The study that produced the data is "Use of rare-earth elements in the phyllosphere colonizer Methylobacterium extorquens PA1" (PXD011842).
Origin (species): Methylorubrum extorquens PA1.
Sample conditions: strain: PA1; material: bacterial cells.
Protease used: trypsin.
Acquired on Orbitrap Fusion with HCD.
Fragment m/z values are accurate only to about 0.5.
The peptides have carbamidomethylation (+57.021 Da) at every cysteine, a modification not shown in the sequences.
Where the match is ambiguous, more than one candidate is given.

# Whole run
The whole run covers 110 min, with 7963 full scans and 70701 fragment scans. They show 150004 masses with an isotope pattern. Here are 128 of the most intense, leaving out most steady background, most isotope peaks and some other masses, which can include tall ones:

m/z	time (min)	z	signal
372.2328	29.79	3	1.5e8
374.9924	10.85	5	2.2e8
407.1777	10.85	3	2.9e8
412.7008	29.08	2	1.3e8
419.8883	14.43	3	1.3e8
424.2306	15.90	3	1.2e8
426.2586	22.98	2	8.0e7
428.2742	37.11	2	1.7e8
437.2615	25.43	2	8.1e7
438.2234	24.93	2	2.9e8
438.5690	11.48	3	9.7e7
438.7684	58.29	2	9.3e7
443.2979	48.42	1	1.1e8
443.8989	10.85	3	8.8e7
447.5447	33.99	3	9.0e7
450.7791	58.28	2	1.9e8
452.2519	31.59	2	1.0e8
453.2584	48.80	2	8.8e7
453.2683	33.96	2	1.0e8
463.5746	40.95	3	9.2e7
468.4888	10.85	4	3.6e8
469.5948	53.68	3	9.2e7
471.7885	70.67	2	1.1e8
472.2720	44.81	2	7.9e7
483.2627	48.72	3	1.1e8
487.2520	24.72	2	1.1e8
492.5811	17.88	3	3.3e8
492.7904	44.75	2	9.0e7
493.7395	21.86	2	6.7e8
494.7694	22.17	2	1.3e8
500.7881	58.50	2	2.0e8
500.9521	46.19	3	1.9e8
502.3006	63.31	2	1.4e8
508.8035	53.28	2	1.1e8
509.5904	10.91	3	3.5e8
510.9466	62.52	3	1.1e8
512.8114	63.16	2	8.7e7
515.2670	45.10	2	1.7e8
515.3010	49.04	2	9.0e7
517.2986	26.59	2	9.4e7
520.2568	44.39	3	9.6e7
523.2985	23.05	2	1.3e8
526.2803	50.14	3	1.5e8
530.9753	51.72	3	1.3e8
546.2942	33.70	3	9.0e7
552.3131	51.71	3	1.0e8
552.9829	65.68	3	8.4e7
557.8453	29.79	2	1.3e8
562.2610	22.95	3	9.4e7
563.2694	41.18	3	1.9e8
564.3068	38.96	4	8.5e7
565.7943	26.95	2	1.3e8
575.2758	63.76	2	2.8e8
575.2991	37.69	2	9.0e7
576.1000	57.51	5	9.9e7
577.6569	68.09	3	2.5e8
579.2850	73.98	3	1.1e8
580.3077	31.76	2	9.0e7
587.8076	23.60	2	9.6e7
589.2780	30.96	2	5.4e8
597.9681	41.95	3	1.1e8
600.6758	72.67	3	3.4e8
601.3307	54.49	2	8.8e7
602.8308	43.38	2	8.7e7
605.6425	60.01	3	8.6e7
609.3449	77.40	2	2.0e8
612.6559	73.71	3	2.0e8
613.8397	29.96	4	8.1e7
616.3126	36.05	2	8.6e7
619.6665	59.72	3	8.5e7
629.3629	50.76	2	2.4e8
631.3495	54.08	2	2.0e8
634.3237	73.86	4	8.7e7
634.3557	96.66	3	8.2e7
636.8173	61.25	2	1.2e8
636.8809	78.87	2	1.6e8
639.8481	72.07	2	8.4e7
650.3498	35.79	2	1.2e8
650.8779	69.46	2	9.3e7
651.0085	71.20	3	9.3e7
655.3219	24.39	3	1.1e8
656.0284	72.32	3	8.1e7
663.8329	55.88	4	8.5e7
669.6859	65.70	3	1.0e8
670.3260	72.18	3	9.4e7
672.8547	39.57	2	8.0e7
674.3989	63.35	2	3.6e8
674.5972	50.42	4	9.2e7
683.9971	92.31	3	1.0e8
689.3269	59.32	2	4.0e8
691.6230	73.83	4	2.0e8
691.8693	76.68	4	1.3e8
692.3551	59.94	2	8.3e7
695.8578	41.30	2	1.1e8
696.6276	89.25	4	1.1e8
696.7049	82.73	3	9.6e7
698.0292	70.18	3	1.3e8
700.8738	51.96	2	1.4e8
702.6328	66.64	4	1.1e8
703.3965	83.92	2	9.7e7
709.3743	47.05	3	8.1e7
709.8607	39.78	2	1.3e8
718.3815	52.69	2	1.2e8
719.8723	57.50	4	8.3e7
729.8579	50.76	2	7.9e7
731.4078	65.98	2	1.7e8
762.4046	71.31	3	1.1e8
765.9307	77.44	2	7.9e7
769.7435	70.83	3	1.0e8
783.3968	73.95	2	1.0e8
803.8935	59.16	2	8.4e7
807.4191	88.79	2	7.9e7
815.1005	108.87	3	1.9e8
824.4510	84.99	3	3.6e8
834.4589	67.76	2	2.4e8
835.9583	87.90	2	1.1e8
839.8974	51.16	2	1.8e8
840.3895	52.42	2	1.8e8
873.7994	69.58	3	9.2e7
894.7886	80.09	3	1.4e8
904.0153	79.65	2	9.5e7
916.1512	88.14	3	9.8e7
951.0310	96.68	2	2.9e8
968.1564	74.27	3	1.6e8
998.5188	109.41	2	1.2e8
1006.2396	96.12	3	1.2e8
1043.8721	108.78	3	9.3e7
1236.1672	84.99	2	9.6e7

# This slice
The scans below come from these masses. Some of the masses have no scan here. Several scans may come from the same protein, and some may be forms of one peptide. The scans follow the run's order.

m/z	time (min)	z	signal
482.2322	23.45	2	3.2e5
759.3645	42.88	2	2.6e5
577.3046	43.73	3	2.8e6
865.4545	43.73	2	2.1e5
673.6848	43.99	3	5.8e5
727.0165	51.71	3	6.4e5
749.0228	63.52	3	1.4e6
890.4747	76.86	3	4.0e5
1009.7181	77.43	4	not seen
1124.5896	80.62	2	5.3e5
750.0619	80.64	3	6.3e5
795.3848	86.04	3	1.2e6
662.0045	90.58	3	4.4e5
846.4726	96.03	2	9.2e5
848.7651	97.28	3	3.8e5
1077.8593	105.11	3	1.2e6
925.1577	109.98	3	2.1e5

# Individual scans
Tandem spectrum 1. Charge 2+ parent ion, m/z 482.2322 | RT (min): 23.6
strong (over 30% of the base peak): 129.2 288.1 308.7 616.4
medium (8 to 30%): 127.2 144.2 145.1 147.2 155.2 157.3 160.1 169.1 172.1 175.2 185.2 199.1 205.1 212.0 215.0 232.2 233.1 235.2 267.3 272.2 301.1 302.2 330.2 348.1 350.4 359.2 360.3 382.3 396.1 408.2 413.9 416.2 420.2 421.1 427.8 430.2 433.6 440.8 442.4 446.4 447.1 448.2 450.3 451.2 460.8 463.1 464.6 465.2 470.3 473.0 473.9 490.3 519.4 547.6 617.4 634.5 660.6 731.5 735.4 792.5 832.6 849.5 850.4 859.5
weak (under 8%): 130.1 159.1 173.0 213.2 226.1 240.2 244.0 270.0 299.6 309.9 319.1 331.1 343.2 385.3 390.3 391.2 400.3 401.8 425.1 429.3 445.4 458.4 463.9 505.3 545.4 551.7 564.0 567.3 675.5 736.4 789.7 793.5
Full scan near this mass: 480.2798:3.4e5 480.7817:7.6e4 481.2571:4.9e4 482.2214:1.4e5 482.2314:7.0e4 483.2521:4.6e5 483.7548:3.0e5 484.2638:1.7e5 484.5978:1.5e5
Candidate: MTDPVTGSR (fairly confident)
From: Metallophosphoesterase (KEC54_18930, A0AAX3WAR5, Methylorubrum extorquens)
Fragment annotation: 175.2 (y1) | 205.1 (a2) | 233.1 (b2) | 308.7 (y6++) | 319.1 (y3) | 330.2 (b3-H2O) | 348.1 (b3) | 519.4 (y5) | 616.4 (y6) | 617.4 (y6 isotope) | 731.5 (y7) | 832.6 (y8)

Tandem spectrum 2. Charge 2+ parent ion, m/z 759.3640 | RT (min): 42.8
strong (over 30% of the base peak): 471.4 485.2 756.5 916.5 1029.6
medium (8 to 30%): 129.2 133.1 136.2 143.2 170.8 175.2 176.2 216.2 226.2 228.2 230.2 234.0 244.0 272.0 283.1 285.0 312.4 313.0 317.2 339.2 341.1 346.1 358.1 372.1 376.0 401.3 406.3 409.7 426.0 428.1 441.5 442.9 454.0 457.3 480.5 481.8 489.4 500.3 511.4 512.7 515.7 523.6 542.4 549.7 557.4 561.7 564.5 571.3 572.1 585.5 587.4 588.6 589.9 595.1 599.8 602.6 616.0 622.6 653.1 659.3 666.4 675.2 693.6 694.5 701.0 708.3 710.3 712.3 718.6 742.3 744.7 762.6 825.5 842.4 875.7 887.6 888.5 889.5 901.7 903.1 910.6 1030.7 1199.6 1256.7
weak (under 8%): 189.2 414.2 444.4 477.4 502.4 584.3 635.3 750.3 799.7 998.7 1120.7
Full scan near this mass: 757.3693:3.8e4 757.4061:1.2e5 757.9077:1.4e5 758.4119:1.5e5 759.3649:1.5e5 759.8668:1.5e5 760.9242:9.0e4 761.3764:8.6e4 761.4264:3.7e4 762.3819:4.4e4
Candidate: CTGGLICPAQGVER (confident)
From: DNA ligase (ligA, A9VWA4, Methylorubrum extorquens)
Fragment annotation: 133.1 (a1) | 175.2 (y1) | 358.1 (b4-H2O) | 471.4 (b5-H2O) | 489.4 (b5) | 571.3 (y5-NH3) | 584.3 (b6-H2O) | 659.3 (y6) | 750.3 (precursor-H2O++) | 756.5 (y7) | 916.5 (y8) | 1029.6 (y9) | 1030.7 (y9 isotope) | 1199.6 (y11) | 1256.7 (y12)

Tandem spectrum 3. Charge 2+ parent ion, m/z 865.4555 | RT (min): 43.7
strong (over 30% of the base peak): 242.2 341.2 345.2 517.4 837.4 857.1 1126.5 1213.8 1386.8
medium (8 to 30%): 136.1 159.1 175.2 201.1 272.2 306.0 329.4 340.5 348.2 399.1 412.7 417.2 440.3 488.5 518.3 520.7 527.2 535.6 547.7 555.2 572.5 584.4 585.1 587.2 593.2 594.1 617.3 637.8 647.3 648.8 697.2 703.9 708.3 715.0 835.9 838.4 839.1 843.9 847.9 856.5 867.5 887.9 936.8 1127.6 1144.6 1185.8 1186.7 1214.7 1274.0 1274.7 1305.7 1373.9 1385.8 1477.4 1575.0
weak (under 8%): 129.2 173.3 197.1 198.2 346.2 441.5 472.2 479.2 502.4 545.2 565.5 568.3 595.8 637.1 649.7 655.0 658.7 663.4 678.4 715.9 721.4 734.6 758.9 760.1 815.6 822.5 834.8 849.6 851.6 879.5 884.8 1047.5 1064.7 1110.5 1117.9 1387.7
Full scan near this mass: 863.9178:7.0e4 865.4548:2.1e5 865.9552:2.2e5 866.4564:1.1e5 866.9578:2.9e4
Candidate: AAVVVFPGSNRDGDVAR (fairly confident)
From: Phosphoribosylformylglycinamidine synthase subunit PurQ (purQ, A0A1S1P3A1, Methylorubrum extorquens)
Fragment annotation: 175.2 (y1) | 242.2 (b3) | 341.2 (b4) | 345.2 (y3) | 440.3 (b5) | 517.4 (y5) | 518.3 (y5 isotope) | 572.5 (y11++) | 587.2 (b6) | 856.5 (precursor-H2O++) | 1126.5 (y11-NH3) | 1127.6 (y11-NH3 isotope) | 1213.8 (b12) | 1214.7 (b12 isotope) | 1385.8 (b14)

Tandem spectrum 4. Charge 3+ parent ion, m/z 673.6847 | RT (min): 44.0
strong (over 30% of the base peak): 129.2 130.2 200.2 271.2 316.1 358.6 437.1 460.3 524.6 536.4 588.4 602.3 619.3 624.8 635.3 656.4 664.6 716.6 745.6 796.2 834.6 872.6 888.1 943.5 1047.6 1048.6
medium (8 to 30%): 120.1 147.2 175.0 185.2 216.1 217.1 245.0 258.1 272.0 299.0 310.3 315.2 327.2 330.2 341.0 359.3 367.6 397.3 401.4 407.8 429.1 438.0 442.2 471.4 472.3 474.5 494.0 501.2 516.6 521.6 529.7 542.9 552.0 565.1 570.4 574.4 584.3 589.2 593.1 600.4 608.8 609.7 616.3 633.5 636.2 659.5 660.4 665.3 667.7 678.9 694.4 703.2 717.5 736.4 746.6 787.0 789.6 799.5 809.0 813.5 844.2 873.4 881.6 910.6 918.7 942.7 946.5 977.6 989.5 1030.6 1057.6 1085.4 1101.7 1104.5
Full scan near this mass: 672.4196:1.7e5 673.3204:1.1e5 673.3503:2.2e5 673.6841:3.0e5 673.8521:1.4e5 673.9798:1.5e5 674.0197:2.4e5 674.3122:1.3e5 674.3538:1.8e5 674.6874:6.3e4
Candidate: FPALTGTTEASAGVGAKPSEK (confident)
From: DNA ligase (ligA, A9VWA4, Methylorubrum extorquens)
Fragment annotation: 120.1 (Imm-F) | 129.2 (y1-H2O) | 147.2 (y1) | 316.1 (b3) | 437.1 (y9++) | 460.3 (y4) | 574.4 (b12++) | 588.4 (y5) | 624.8 (y20+++) | 659.5 (y6) | 660.4 (y6 isotope) | 716.6 (y7 or b16++) | 745.6 (y16++) | 789.6 (b8) | 796.2 (y17++) | 872.6 (y9) | 873.4 (y9 isotope) | 888.1 (y19++) | 918.7 (b9) | 943.5 (y10) | 989.5 (b10) | 1030.6 (y11) | 1101.7 (y12)

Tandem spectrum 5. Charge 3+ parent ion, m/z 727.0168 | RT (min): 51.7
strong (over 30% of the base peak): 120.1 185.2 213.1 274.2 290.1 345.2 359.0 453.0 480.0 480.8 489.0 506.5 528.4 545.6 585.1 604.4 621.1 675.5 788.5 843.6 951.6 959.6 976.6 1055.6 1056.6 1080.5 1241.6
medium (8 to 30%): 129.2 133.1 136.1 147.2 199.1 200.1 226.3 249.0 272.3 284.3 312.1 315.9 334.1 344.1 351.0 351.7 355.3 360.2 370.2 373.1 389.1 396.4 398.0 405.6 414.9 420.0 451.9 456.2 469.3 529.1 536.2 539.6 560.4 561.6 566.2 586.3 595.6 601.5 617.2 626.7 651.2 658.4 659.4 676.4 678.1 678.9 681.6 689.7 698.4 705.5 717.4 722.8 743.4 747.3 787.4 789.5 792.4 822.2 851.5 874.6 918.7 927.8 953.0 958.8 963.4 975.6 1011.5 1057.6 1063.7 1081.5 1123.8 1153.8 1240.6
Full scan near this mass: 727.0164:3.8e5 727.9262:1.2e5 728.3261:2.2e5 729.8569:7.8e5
Candidate: QHGAINLGQGFPDGQGPDDVR isolated at M+1 (confident)
From: 8-amino-7-oxononanoate synthase (BK022_21670, A0A1S1P097, Methylorubrum extorquens)
Fragment annotation: 120.1 (Imm-F) | 274.2 (y2) | 389.1 (y3) | 396.4 (b8++) | 480.0 (y9++ or b10-H2O++) | 489.0 (b10++) | 528.4 (y10++) | 658.4 (y6) | 717.4 (b7-NH3) | 722.8 (y14++) | 843.6 (y8) | 953.0 (b19++) | 976.6 (b10) | 1055.6 (y10)

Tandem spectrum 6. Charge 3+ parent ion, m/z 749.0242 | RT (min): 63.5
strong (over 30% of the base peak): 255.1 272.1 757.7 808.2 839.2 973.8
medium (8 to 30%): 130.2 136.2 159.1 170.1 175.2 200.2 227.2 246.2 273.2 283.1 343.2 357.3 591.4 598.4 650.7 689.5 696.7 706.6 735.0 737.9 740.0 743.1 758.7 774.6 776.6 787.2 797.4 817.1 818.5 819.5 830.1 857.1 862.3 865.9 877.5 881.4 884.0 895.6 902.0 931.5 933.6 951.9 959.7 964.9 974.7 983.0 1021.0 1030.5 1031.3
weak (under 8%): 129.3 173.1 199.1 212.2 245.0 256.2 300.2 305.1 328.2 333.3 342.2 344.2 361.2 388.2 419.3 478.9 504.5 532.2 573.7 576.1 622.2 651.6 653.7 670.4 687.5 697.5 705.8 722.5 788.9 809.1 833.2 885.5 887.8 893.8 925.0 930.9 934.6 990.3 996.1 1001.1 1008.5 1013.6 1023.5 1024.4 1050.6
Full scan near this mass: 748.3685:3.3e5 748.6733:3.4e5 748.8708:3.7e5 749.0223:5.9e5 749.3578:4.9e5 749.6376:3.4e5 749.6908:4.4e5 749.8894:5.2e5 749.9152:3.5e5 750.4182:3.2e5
Candidate: WLTDDTPDRPDDPVAYAAAR (fairly confident)
From: Metallophosphoesterase (KEC54_18930, A0AAX3WAR5, Methylorubrum extorquens)
Fragment annotation: 136.2 (Imm-Y) | 175.2 (y1) | 246.2 (y2) | 272.1 (a2) | 388.2 (y4) | 622.2 (y6) | 743.1 (precursor-H2O+++) | 757.7 (y14++) | 808.2 (y15++) | 818.5 (y8) | 819.5 (y8 isotope) | 839.2 (b15-H2O++) | 933.6 (y9) | 934.6 (y9 isotope) | 973.8 (y18++)

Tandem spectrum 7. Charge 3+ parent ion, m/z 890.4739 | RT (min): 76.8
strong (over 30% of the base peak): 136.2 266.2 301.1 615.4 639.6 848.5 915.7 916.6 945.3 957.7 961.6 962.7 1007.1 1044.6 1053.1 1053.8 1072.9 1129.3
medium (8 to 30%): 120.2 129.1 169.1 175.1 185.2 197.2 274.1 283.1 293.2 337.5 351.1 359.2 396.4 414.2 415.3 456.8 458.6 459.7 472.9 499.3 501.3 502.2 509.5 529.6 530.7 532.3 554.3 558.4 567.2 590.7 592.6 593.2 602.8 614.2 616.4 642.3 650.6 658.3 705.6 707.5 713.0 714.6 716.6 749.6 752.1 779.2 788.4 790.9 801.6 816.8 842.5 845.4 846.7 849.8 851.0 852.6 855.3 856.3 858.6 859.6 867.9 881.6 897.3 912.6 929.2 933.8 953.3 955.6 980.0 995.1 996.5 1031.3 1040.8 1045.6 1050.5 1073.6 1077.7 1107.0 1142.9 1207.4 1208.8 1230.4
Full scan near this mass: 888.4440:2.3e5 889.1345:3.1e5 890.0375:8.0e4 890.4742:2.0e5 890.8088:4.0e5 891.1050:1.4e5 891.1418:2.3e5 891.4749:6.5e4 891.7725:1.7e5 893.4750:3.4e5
Candidate: IVAEHGVAAIPVSAFYEGGSVNNLVR (confident)
From: 8-amino-7-oxononanoate synthase (BK022_21670, A0A1S1P097, Methylorubrum extorquens)
Fragment annotation: 120.2 (Imm-F) | 136.2 (Imm-Y) | 175.1 (y1) | 185.2 (a2) | 266.2 (b3-H2O) | 274.1 (y2) | 501.3 (y4) | 532.3 (b5-H2O) | 615.4 (y5) | 658.3 (b14++) | 801.6 (y7) | 848.5 (b9) | 858.6 (y8) | 915.7 (y9) | 961.6 (b10) | 962.7 (b10 isotope) | 1044.6 (y10) | 1045.6 (y10 isotope) | 1129.3 (y22++)

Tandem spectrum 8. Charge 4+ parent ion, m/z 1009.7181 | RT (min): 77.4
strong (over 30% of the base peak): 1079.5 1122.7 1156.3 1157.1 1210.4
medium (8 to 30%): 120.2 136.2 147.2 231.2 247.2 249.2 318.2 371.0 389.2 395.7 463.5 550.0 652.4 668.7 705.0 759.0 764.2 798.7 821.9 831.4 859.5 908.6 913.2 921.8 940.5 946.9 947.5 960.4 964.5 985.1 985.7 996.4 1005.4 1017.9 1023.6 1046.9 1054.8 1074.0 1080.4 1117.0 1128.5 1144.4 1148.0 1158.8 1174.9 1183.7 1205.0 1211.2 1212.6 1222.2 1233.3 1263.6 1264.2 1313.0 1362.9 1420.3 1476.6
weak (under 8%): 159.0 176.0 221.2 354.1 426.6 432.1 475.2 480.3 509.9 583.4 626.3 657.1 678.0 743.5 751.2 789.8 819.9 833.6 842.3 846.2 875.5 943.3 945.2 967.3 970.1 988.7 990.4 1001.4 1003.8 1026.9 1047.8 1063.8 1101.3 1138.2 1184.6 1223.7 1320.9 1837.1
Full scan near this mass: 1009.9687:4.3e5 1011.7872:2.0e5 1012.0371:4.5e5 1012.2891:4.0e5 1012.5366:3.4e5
Candidate: FTSAYTEGQVIDVCVAHGEGN(+0.98)YFADSETIGRLEGEGR (leaning)
From: Phosphoribosylformylglycinamidine synthase subunit PurQ (purQ, A0A1S1P3A1, Methylorubrum extorquens), if the peptide is right
Fragment annotation: 120.2 (Imm-F) | 136.2 (Imm-Y) | 221.2 (a2) | 231.2 (b2-H2O) | 249.2 (b2) | 318.2 (b3-H2O) | 389.2 (b4-H2O) | 652.4 (y12++ or y18-H2O+++) | 947.5 (y26+++) | 985.1 (y27+++) | 1005.4 (precursor-H2O++++) | 1079.5 (y20++) | 1122.7 (y31+++) | 1148.0 (y21++) | 1156.3 (y32+++) | 1183.7 (y22++) | 1233.3 (y23++) | 1313.0 (y24++) | 1362.9 (y25++) | 1420.3 (y26++) | 1476.6 (y27++)

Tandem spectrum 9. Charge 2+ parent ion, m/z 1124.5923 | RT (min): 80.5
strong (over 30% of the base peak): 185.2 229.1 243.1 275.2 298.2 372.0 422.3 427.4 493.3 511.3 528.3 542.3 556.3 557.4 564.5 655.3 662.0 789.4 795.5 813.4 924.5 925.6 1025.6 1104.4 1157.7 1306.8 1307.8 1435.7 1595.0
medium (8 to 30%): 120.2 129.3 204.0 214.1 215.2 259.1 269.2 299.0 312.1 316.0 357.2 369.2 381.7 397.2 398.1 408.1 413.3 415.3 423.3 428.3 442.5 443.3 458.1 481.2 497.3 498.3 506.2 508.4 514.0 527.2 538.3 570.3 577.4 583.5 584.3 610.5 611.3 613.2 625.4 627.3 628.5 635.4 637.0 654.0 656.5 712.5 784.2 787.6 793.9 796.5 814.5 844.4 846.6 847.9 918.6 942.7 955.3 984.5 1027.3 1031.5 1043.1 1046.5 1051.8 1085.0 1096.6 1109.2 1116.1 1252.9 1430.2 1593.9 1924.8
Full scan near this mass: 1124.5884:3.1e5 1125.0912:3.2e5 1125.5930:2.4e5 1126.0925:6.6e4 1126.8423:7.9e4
Candidate: ALLEEVGTEPLATTTSAAAFAGK (confident)
From: DNA ligase (ligA, A9VWA4, Methylorubrum extorquens)
Fragment annotation: 120.2 (Imm-F) | 185.2 (b2) | 275.2 (y3) | 298.2 (b3) | 422.3 (y4) | 427.4 (b4) | 493.3 (y5) | 528.3 (a5) | 538.3 (b5-H2O) | 556.3 (b5) | 564.5 (y6) | 627.3 (a6) | 635.4 (y7) | 654.0 (y14++) | 655.3 (b6) | 656.5 (b6 isotope) | 712.5 (b7) | 795.5 (b8-H2O) | 796.5 (b8-H2O isotope) | 813.4 (b8) | 814.5 (b8 isotope) | 924.5 (y10) | 1025.6 (y11) | 1096.6 (y12) | 1306.8 (y14) | 1307.8 (y14 isotope) | 1435.7 (y15) | 1593.9 (y17)

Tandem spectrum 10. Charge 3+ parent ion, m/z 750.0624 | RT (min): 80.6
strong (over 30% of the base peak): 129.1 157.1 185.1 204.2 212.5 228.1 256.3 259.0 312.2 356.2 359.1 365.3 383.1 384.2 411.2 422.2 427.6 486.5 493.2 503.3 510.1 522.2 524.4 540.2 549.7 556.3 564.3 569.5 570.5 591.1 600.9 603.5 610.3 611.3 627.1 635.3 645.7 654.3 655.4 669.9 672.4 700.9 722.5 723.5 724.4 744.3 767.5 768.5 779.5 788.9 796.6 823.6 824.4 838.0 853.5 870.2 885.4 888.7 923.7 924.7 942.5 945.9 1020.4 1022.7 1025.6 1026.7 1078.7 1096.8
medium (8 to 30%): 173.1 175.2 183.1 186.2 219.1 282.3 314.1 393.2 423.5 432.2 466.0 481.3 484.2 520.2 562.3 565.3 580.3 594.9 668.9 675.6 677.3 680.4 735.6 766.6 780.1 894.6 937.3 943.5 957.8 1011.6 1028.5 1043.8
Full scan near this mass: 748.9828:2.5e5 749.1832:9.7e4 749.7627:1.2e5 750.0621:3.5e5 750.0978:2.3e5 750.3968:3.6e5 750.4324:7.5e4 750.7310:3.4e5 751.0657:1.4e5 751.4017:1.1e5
The same neutral mass as scan 9, in a different charge state and at about the same time. Shared peaks include that scan's b5, y4, y5, y6, y7, y11 and y12.
Candidate: ALLEEVGTEPLATTTSAAAFAGK (confident)
From: DNA ligase (ligA, A9VWA4, Methylorubrum extorquens)
Fragment annotation: 157.1 (a2) | 204.2 (y2) | 422.2 (y4) | 493.2 (y5) | 556.3 (b5) | 564.3 (y6) | 565.3 (y6 isotope) | 635.3 (y7) | 722.5 (y8) | 744.3 (precursor-H2O+++) | 823.6 (y9) | 824.4 (y9 isotope) | 942.5 (b9) | 1011.6 (a10) | 1025.6 (y11) | 1026.7 (y11 isotope) | 1096.8 (y12)

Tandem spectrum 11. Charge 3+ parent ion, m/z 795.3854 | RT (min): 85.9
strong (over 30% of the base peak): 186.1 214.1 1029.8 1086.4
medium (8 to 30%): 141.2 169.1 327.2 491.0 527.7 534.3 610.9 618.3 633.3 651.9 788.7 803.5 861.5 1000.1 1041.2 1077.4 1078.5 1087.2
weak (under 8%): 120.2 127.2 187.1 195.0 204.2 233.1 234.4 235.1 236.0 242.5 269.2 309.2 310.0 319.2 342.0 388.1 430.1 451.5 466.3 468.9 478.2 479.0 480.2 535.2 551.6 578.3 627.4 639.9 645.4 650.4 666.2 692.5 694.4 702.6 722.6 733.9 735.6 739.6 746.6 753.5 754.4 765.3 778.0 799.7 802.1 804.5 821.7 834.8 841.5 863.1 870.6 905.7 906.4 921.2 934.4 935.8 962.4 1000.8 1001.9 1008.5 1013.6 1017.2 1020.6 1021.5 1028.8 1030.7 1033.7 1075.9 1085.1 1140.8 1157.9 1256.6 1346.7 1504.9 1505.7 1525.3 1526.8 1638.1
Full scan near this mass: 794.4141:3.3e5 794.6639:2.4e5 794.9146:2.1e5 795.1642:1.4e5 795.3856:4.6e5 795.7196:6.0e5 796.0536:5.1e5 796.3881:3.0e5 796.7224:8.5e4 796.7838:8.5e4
Candidate: NVLGMMPHPENFVDGLVGGTDGK (confident)
From: Phosphoribosylformylglycinamidine synthase subunit PurQ (purQ, A0A1S1P3A1, Methylorubrum extorquens)
Fragment annotation: 120.2 (Imm-F) | 186.1 (a2 or y2-H2O) | 204.2 (y2) | 214.1 (b2) | 309.2 (b3-H2O) | 319.2 (y3) | 327.2 (b3) | 534.3 (y6) | 535.2 (y6 isotope) | 610.9 (b11++) | 633.3 (y7) | 639.9 (y13++) | 733.9 (b13++) | 746.6 (y8) | 803.5 (y9) | 804.5 (y9 isotope) | 821.7 (y16++) | 1029.8 (y20++) | 1033.7 (b20++) | 1077.4 (y21-NH3++ or y21-H2O++) | 1086.4 (y21++)

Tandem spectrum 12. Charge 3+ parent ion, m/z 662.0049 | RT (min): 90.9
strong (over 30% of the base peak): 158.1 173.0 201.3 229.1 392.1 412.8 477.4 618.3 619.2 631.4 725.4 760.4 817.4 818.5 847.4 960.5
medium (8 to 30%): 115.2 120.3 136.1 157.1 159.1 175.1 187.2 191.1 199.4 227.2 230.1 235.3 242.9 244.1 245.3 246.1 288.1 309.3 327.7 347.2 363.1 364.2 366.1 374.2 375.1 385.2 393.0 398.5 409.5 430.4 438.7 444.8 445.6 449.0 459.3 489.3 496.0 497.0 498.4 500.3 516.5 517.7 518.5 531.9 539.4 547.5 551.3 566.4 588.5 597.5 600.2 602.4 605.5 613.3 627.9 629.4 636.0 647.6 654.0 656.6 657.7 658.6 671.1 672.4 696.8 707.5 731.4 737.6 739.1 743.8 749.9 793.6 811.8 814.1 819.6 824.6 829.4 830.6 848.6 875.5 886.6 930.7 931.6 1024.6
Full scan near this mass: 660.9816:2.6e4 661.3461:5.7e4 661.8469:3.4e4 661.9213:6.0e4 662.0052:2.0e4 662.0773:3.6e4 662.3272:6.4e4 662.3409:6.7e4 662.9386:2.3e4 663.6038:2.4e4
Candidate: PSTPLSAAVEALSEDAAQAR (confident)
From: DNA ligase (ligA, A9VWA4, Methylorubrum extorquens)
Fragment annotation: 157.1 (a2 or y1-H2O) | 158.1 (y1-NH3) | 175.1 (y1) | 229.1 (y2-NH3) | 246.1 (y2) | 374.2 (y3) | 477.4 (b10++) | 516.5 (y10++ or y5) | 613.3 (y6-H2O or b13++) | 631.4 (y6) | 725.4 (b8) | 760.4 (y7) | 824.6 (b9) | 829.4 (y8-H2O) | 847.4 (y8) | 848.6 (y8 isotope) | 960.5 (y9) | 1024.6 (b11)

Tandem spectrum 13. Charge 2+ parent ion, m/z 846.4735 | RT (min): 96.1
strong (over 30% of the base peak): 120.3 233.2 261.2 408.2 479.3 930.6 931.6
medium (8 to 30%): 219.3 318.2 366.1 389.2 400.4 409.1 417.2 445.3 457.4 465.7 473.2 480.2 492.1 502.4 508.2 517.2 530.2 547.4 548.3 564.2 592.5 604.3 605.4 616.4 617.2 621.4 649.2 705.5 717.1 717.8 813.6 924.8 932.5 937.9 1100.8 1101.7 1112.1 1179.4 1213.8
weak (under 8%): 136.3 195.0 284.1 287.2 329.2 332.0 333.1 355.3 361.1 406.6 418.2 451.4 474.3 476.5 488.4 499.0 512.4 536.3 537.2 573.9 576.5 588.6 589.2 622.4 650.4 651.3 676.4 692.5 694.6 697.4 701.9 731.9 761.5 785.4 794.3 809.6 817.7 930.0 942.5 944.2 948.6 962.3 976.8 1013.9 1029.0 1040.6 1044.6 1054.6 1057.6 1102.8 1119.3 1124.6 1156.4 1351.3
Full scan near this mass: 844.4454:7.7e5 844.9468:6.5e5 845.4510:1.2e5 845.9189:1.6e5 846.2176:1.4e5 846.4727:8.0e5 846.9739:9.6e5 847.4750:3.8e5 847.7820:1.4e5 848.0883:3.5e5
Candidate: FLFALGIPQIGESTAK (confident)
From: DNA ligase (ligA, A9VWA4, Methylorubrum extorquens)
Fragment annotation: 233.2 (a2) | 261.2 (b2) | 408.2 (b3) | 409.1 (b3 isotope) | 417.2 (y8++) | 451.4 (a4) | 479.3 (b4) | 480.2 (b4 isotope) | 592.5 (b5 or y6) | 621.4 (a6) | 649.2 (b6) | 650.4 (b6 isotope) | 705.5 (y7) | 930.6 (y9) | 1100.8 (b10 or y11) | 1213.8 (y12)

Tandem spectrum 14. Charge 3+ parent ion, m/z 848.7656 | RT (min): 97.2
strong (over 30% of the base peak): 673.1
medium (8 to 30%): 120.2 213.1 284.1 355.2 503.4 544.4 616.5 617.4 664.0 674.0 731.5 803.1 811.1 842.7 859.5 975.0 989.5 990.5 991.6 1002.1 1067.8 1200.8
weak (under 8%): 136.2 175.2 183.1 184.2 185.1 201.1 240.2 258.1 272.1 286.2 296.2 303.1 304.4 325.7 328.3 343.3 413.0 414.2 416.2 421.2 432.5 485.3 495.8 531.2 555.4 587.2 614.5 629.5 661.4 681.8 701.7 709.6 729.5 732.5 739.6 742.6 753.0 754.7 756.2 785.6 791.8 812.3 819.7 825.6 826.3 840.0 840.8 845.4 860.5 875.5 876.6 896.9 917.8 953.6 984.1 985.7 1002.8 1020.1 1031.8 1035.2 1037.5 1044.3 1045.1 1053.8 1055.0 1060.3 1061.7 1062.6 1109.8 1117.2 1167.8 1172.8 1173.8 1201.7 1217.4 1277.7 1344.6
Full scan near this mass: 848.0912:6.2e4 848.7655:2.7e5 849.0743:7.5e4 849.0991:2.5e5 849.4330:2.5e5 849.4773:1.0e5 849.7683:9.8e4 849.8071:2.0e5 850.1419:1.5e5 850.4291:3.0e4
Candidate: DRLFETLDPLPGEAMQDLSLGAR (confident)
From: DNA ligase (ligA, A9VWA4, Methylorubrum extorquens)
Fragment annotation: 120.2 (Imm-F) | 175.2 (y1) | 272.1 (b2) | 286.2 (y3-NH3) | 416.2 (y4) | 485.3 (y5-H2O) | 503.4 (y5) | 544.4 (b9++) | 616.5 (y6) | 661.4 (b5) | 664.0 (y13-H2O++) | 673.1 (y13++) | 729.5 (y14++) | 731.5 (y7) | 732.5 (y7 isotope) | 742.6 (b13++) | 859.5 (y8) | 860.5 (y8 isotope) | 875.5 (b7) | 990.5 (y9 or b8) | 1061.7 (y10) | 1200.8 (b10) | 1201.7 (b10 isotope) | 1344.6 (y13)

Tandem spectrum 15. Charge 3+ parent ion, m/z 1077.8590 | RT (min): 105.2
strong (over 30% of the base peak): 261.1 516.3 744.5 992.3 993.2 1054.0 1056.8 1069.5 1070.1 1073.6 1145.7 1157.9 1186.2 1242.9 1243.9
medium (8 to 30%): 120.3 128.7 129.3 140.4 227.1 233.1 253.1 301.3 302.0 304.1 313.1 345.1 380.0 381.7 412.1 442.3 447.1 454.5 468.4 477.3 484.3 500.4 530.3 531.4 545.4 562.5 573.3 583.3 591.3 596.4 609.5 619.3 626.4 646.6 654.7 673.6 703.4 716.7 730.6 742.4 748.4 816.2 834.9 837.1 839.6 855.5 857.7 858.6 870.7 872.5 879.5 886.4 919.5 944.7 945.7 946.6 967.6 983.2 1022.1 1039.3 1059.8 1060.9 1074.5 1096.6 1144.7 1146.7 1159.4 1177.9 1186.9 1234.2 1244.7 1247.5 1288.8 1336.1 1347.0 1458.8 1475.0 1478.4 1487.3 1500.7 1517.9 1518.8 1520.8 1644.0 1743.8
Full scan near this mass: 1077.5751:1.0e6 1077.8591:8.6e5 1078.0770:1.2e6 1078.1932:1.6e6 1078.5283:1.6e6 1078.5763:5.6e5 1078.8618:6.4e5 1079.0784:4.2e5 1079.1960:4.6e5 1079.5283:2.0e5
Candidate: LFADDGEIGPVATDSLIQFFSEPHNDAAVR (confident)
From: DNA ligase (ligA, A9VWA4, Methylorubrum extorquens)
Fragment annotation: 233.1 (a2) | 261.1 (b2) | 345.1 (y3) | 447.1 (b4) | 562.5 (b5) | 619.3 (b6) | 744.5 (b15++) | 748.4 (b7) | 872.5 (y15++) | 879.5 (y8) | 1059.8 (y19++) | 1069.5 (b20++) | 1096.6 (b11-H2O) | 1157.9 (y21++) | 1186.2 (y22++) | 1242.9 (y23++) | 1336.1 (y25++) | 1500.7 (y13-NH3) | 1517.9 (y13) | 1518.8 (y13 isotope) | 1743.8 (y15)

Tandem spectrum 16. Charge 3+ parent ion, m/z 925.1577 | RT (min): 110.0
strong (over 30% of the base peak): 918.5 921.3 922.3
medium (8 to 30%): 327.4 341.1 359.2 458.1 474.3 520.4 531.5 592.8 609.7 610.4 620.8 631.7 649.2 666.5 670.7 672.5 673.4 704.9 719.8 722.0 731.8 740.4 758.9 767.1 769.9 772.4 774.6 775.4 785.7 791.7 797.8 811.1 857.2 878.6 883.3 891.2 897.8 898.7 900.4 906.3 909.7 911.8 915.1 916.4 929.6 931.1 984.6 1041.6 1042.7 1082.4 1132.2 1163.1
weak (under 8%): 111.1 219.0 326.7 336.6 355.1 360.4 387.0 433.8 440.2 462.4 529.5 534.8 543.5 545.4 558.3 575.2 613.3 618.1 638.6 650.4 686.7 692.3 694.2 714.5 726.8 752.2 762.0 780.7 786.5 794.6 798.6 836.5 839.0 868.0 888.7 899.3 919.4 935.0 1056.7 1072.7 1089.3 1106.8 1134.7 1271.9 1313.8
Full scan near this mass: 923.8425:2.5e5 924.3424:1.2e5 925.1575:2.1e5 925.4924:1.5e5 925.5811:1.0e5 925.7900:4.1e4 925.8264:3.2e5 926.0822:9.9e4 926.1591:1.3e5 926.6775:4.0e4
Candidate: GGLVLGICNGFQILCESGLLPGVLMR (fairly confident)
From: Phosphoribosylformylglycinamidine synthase subunit PurQ (purQ, A0A1S1P3A1, Methylorubrum extorquens)
Fragment annotation: 327.4 (b4) | 440.2 (b5) | 610.4 (b7) | 666.5 (y12++) | 672.5 (y6) | 722.0 (b14++) | 785.7 (y7) | 898.7 (y8) | 929.6 (b18-H2O++) | 1042.7 (y10) | 1313.8 (y12-H2O)

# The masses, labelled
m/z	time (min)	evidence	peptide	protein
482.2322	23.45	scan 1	MTDPVTGSR	Metallophosphoesterase (A0AAX3WAR5)
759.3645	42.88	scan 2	CTGGLICPAQGVER	ligA
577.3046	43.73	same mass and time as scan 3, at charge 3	AAVVVFPGSNRDGDVAR	purQ
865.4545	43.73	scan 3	AAVVVFPGSNRDGDVAR	purQ
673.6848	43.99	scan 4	FPALTGTTEASAGVGAKPSEK	ligA
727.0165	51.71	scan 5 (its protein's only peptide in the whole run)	QHGAINLGQGFPDGQGPDDVR isolated at M+1	8-amino-7-oxononanoate synthase (A0A1S1P097) (rests on one peptide)
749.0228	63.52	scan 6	WLTDDTPDRPDDPVAYAAAR	Metallophosphoesterase (A0AAX3WAR5)
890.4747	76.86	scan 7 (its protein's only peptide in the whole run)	IVAEHGVAAIPVSAFYEGGSVNNLVR	8-amino-7-oxononanoate synthase (A0A1S1P097) (rests on one peptide)
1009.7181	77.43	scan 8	FTSAYTEGQVIDVCVAHGEGN(+0.98)YFADSETIGRLEGEGR (uncertain)	purQ, if the peptide is right
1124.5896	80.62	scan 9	ALLEEVGTEPLATTTSAAAFAGK	ligA
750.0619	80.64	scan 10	ALLEEVGTEPLATTTSAAAFAGK	ligA
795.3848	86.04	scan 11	NVLGMMPHPENFVDGLVGGTDGK	purQ
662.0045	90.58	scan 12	PSTPLSAAVEALSEDAAQAR	ligA
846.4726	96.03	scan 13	FLFALGIPQIGESTAK	ligA
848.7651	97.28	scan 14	DRLFETLDPLPGEAMQDLSLGAR	ligA
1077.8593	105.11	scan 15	LFADDGEIGPVATDSLIQFFSEPHNDAAVR	ligA
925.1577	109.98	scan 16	GGLVLGICNGFQILCESGLLPGVLMR	purQ

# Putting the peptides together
- Scans 1 and 6: 2 peptides of Metallophosphoesterase (KEC54_18930, A0AAX3WAR5, Methylorubrum extorquens). These scans cover residues 128-156 of its 282 residues.
- Scans 2, 4, 9, 10, 12, 13, 14 and 15: 7 peptides of DNA ligase (ligA, A9VWA4, Methylorubrum extorquens). These scans cover residues 2-21, 63-83, 458-471, 570-585, 628-650 and 691-743 of its 814 residues.
- Scans 3, 11 and 16: 3 peptides of Phosphoribosylformylglycinamidine synthase subunit PurQ (purQ, A0A1S1P3A1, Methylorubrum extorquens). These scans cover residues 3-19, 79-104 and 196-218 of its 226 residues. Scan 8 may belong here too.
- Scans 5 and 7: 2 peptides of 8-amino-7-oxononanoate synthase (BK022_21670, A0A1S1P097, Methylorubrum extorquens). These scans cover residues 34-54 and 345-370 of its 394 residues.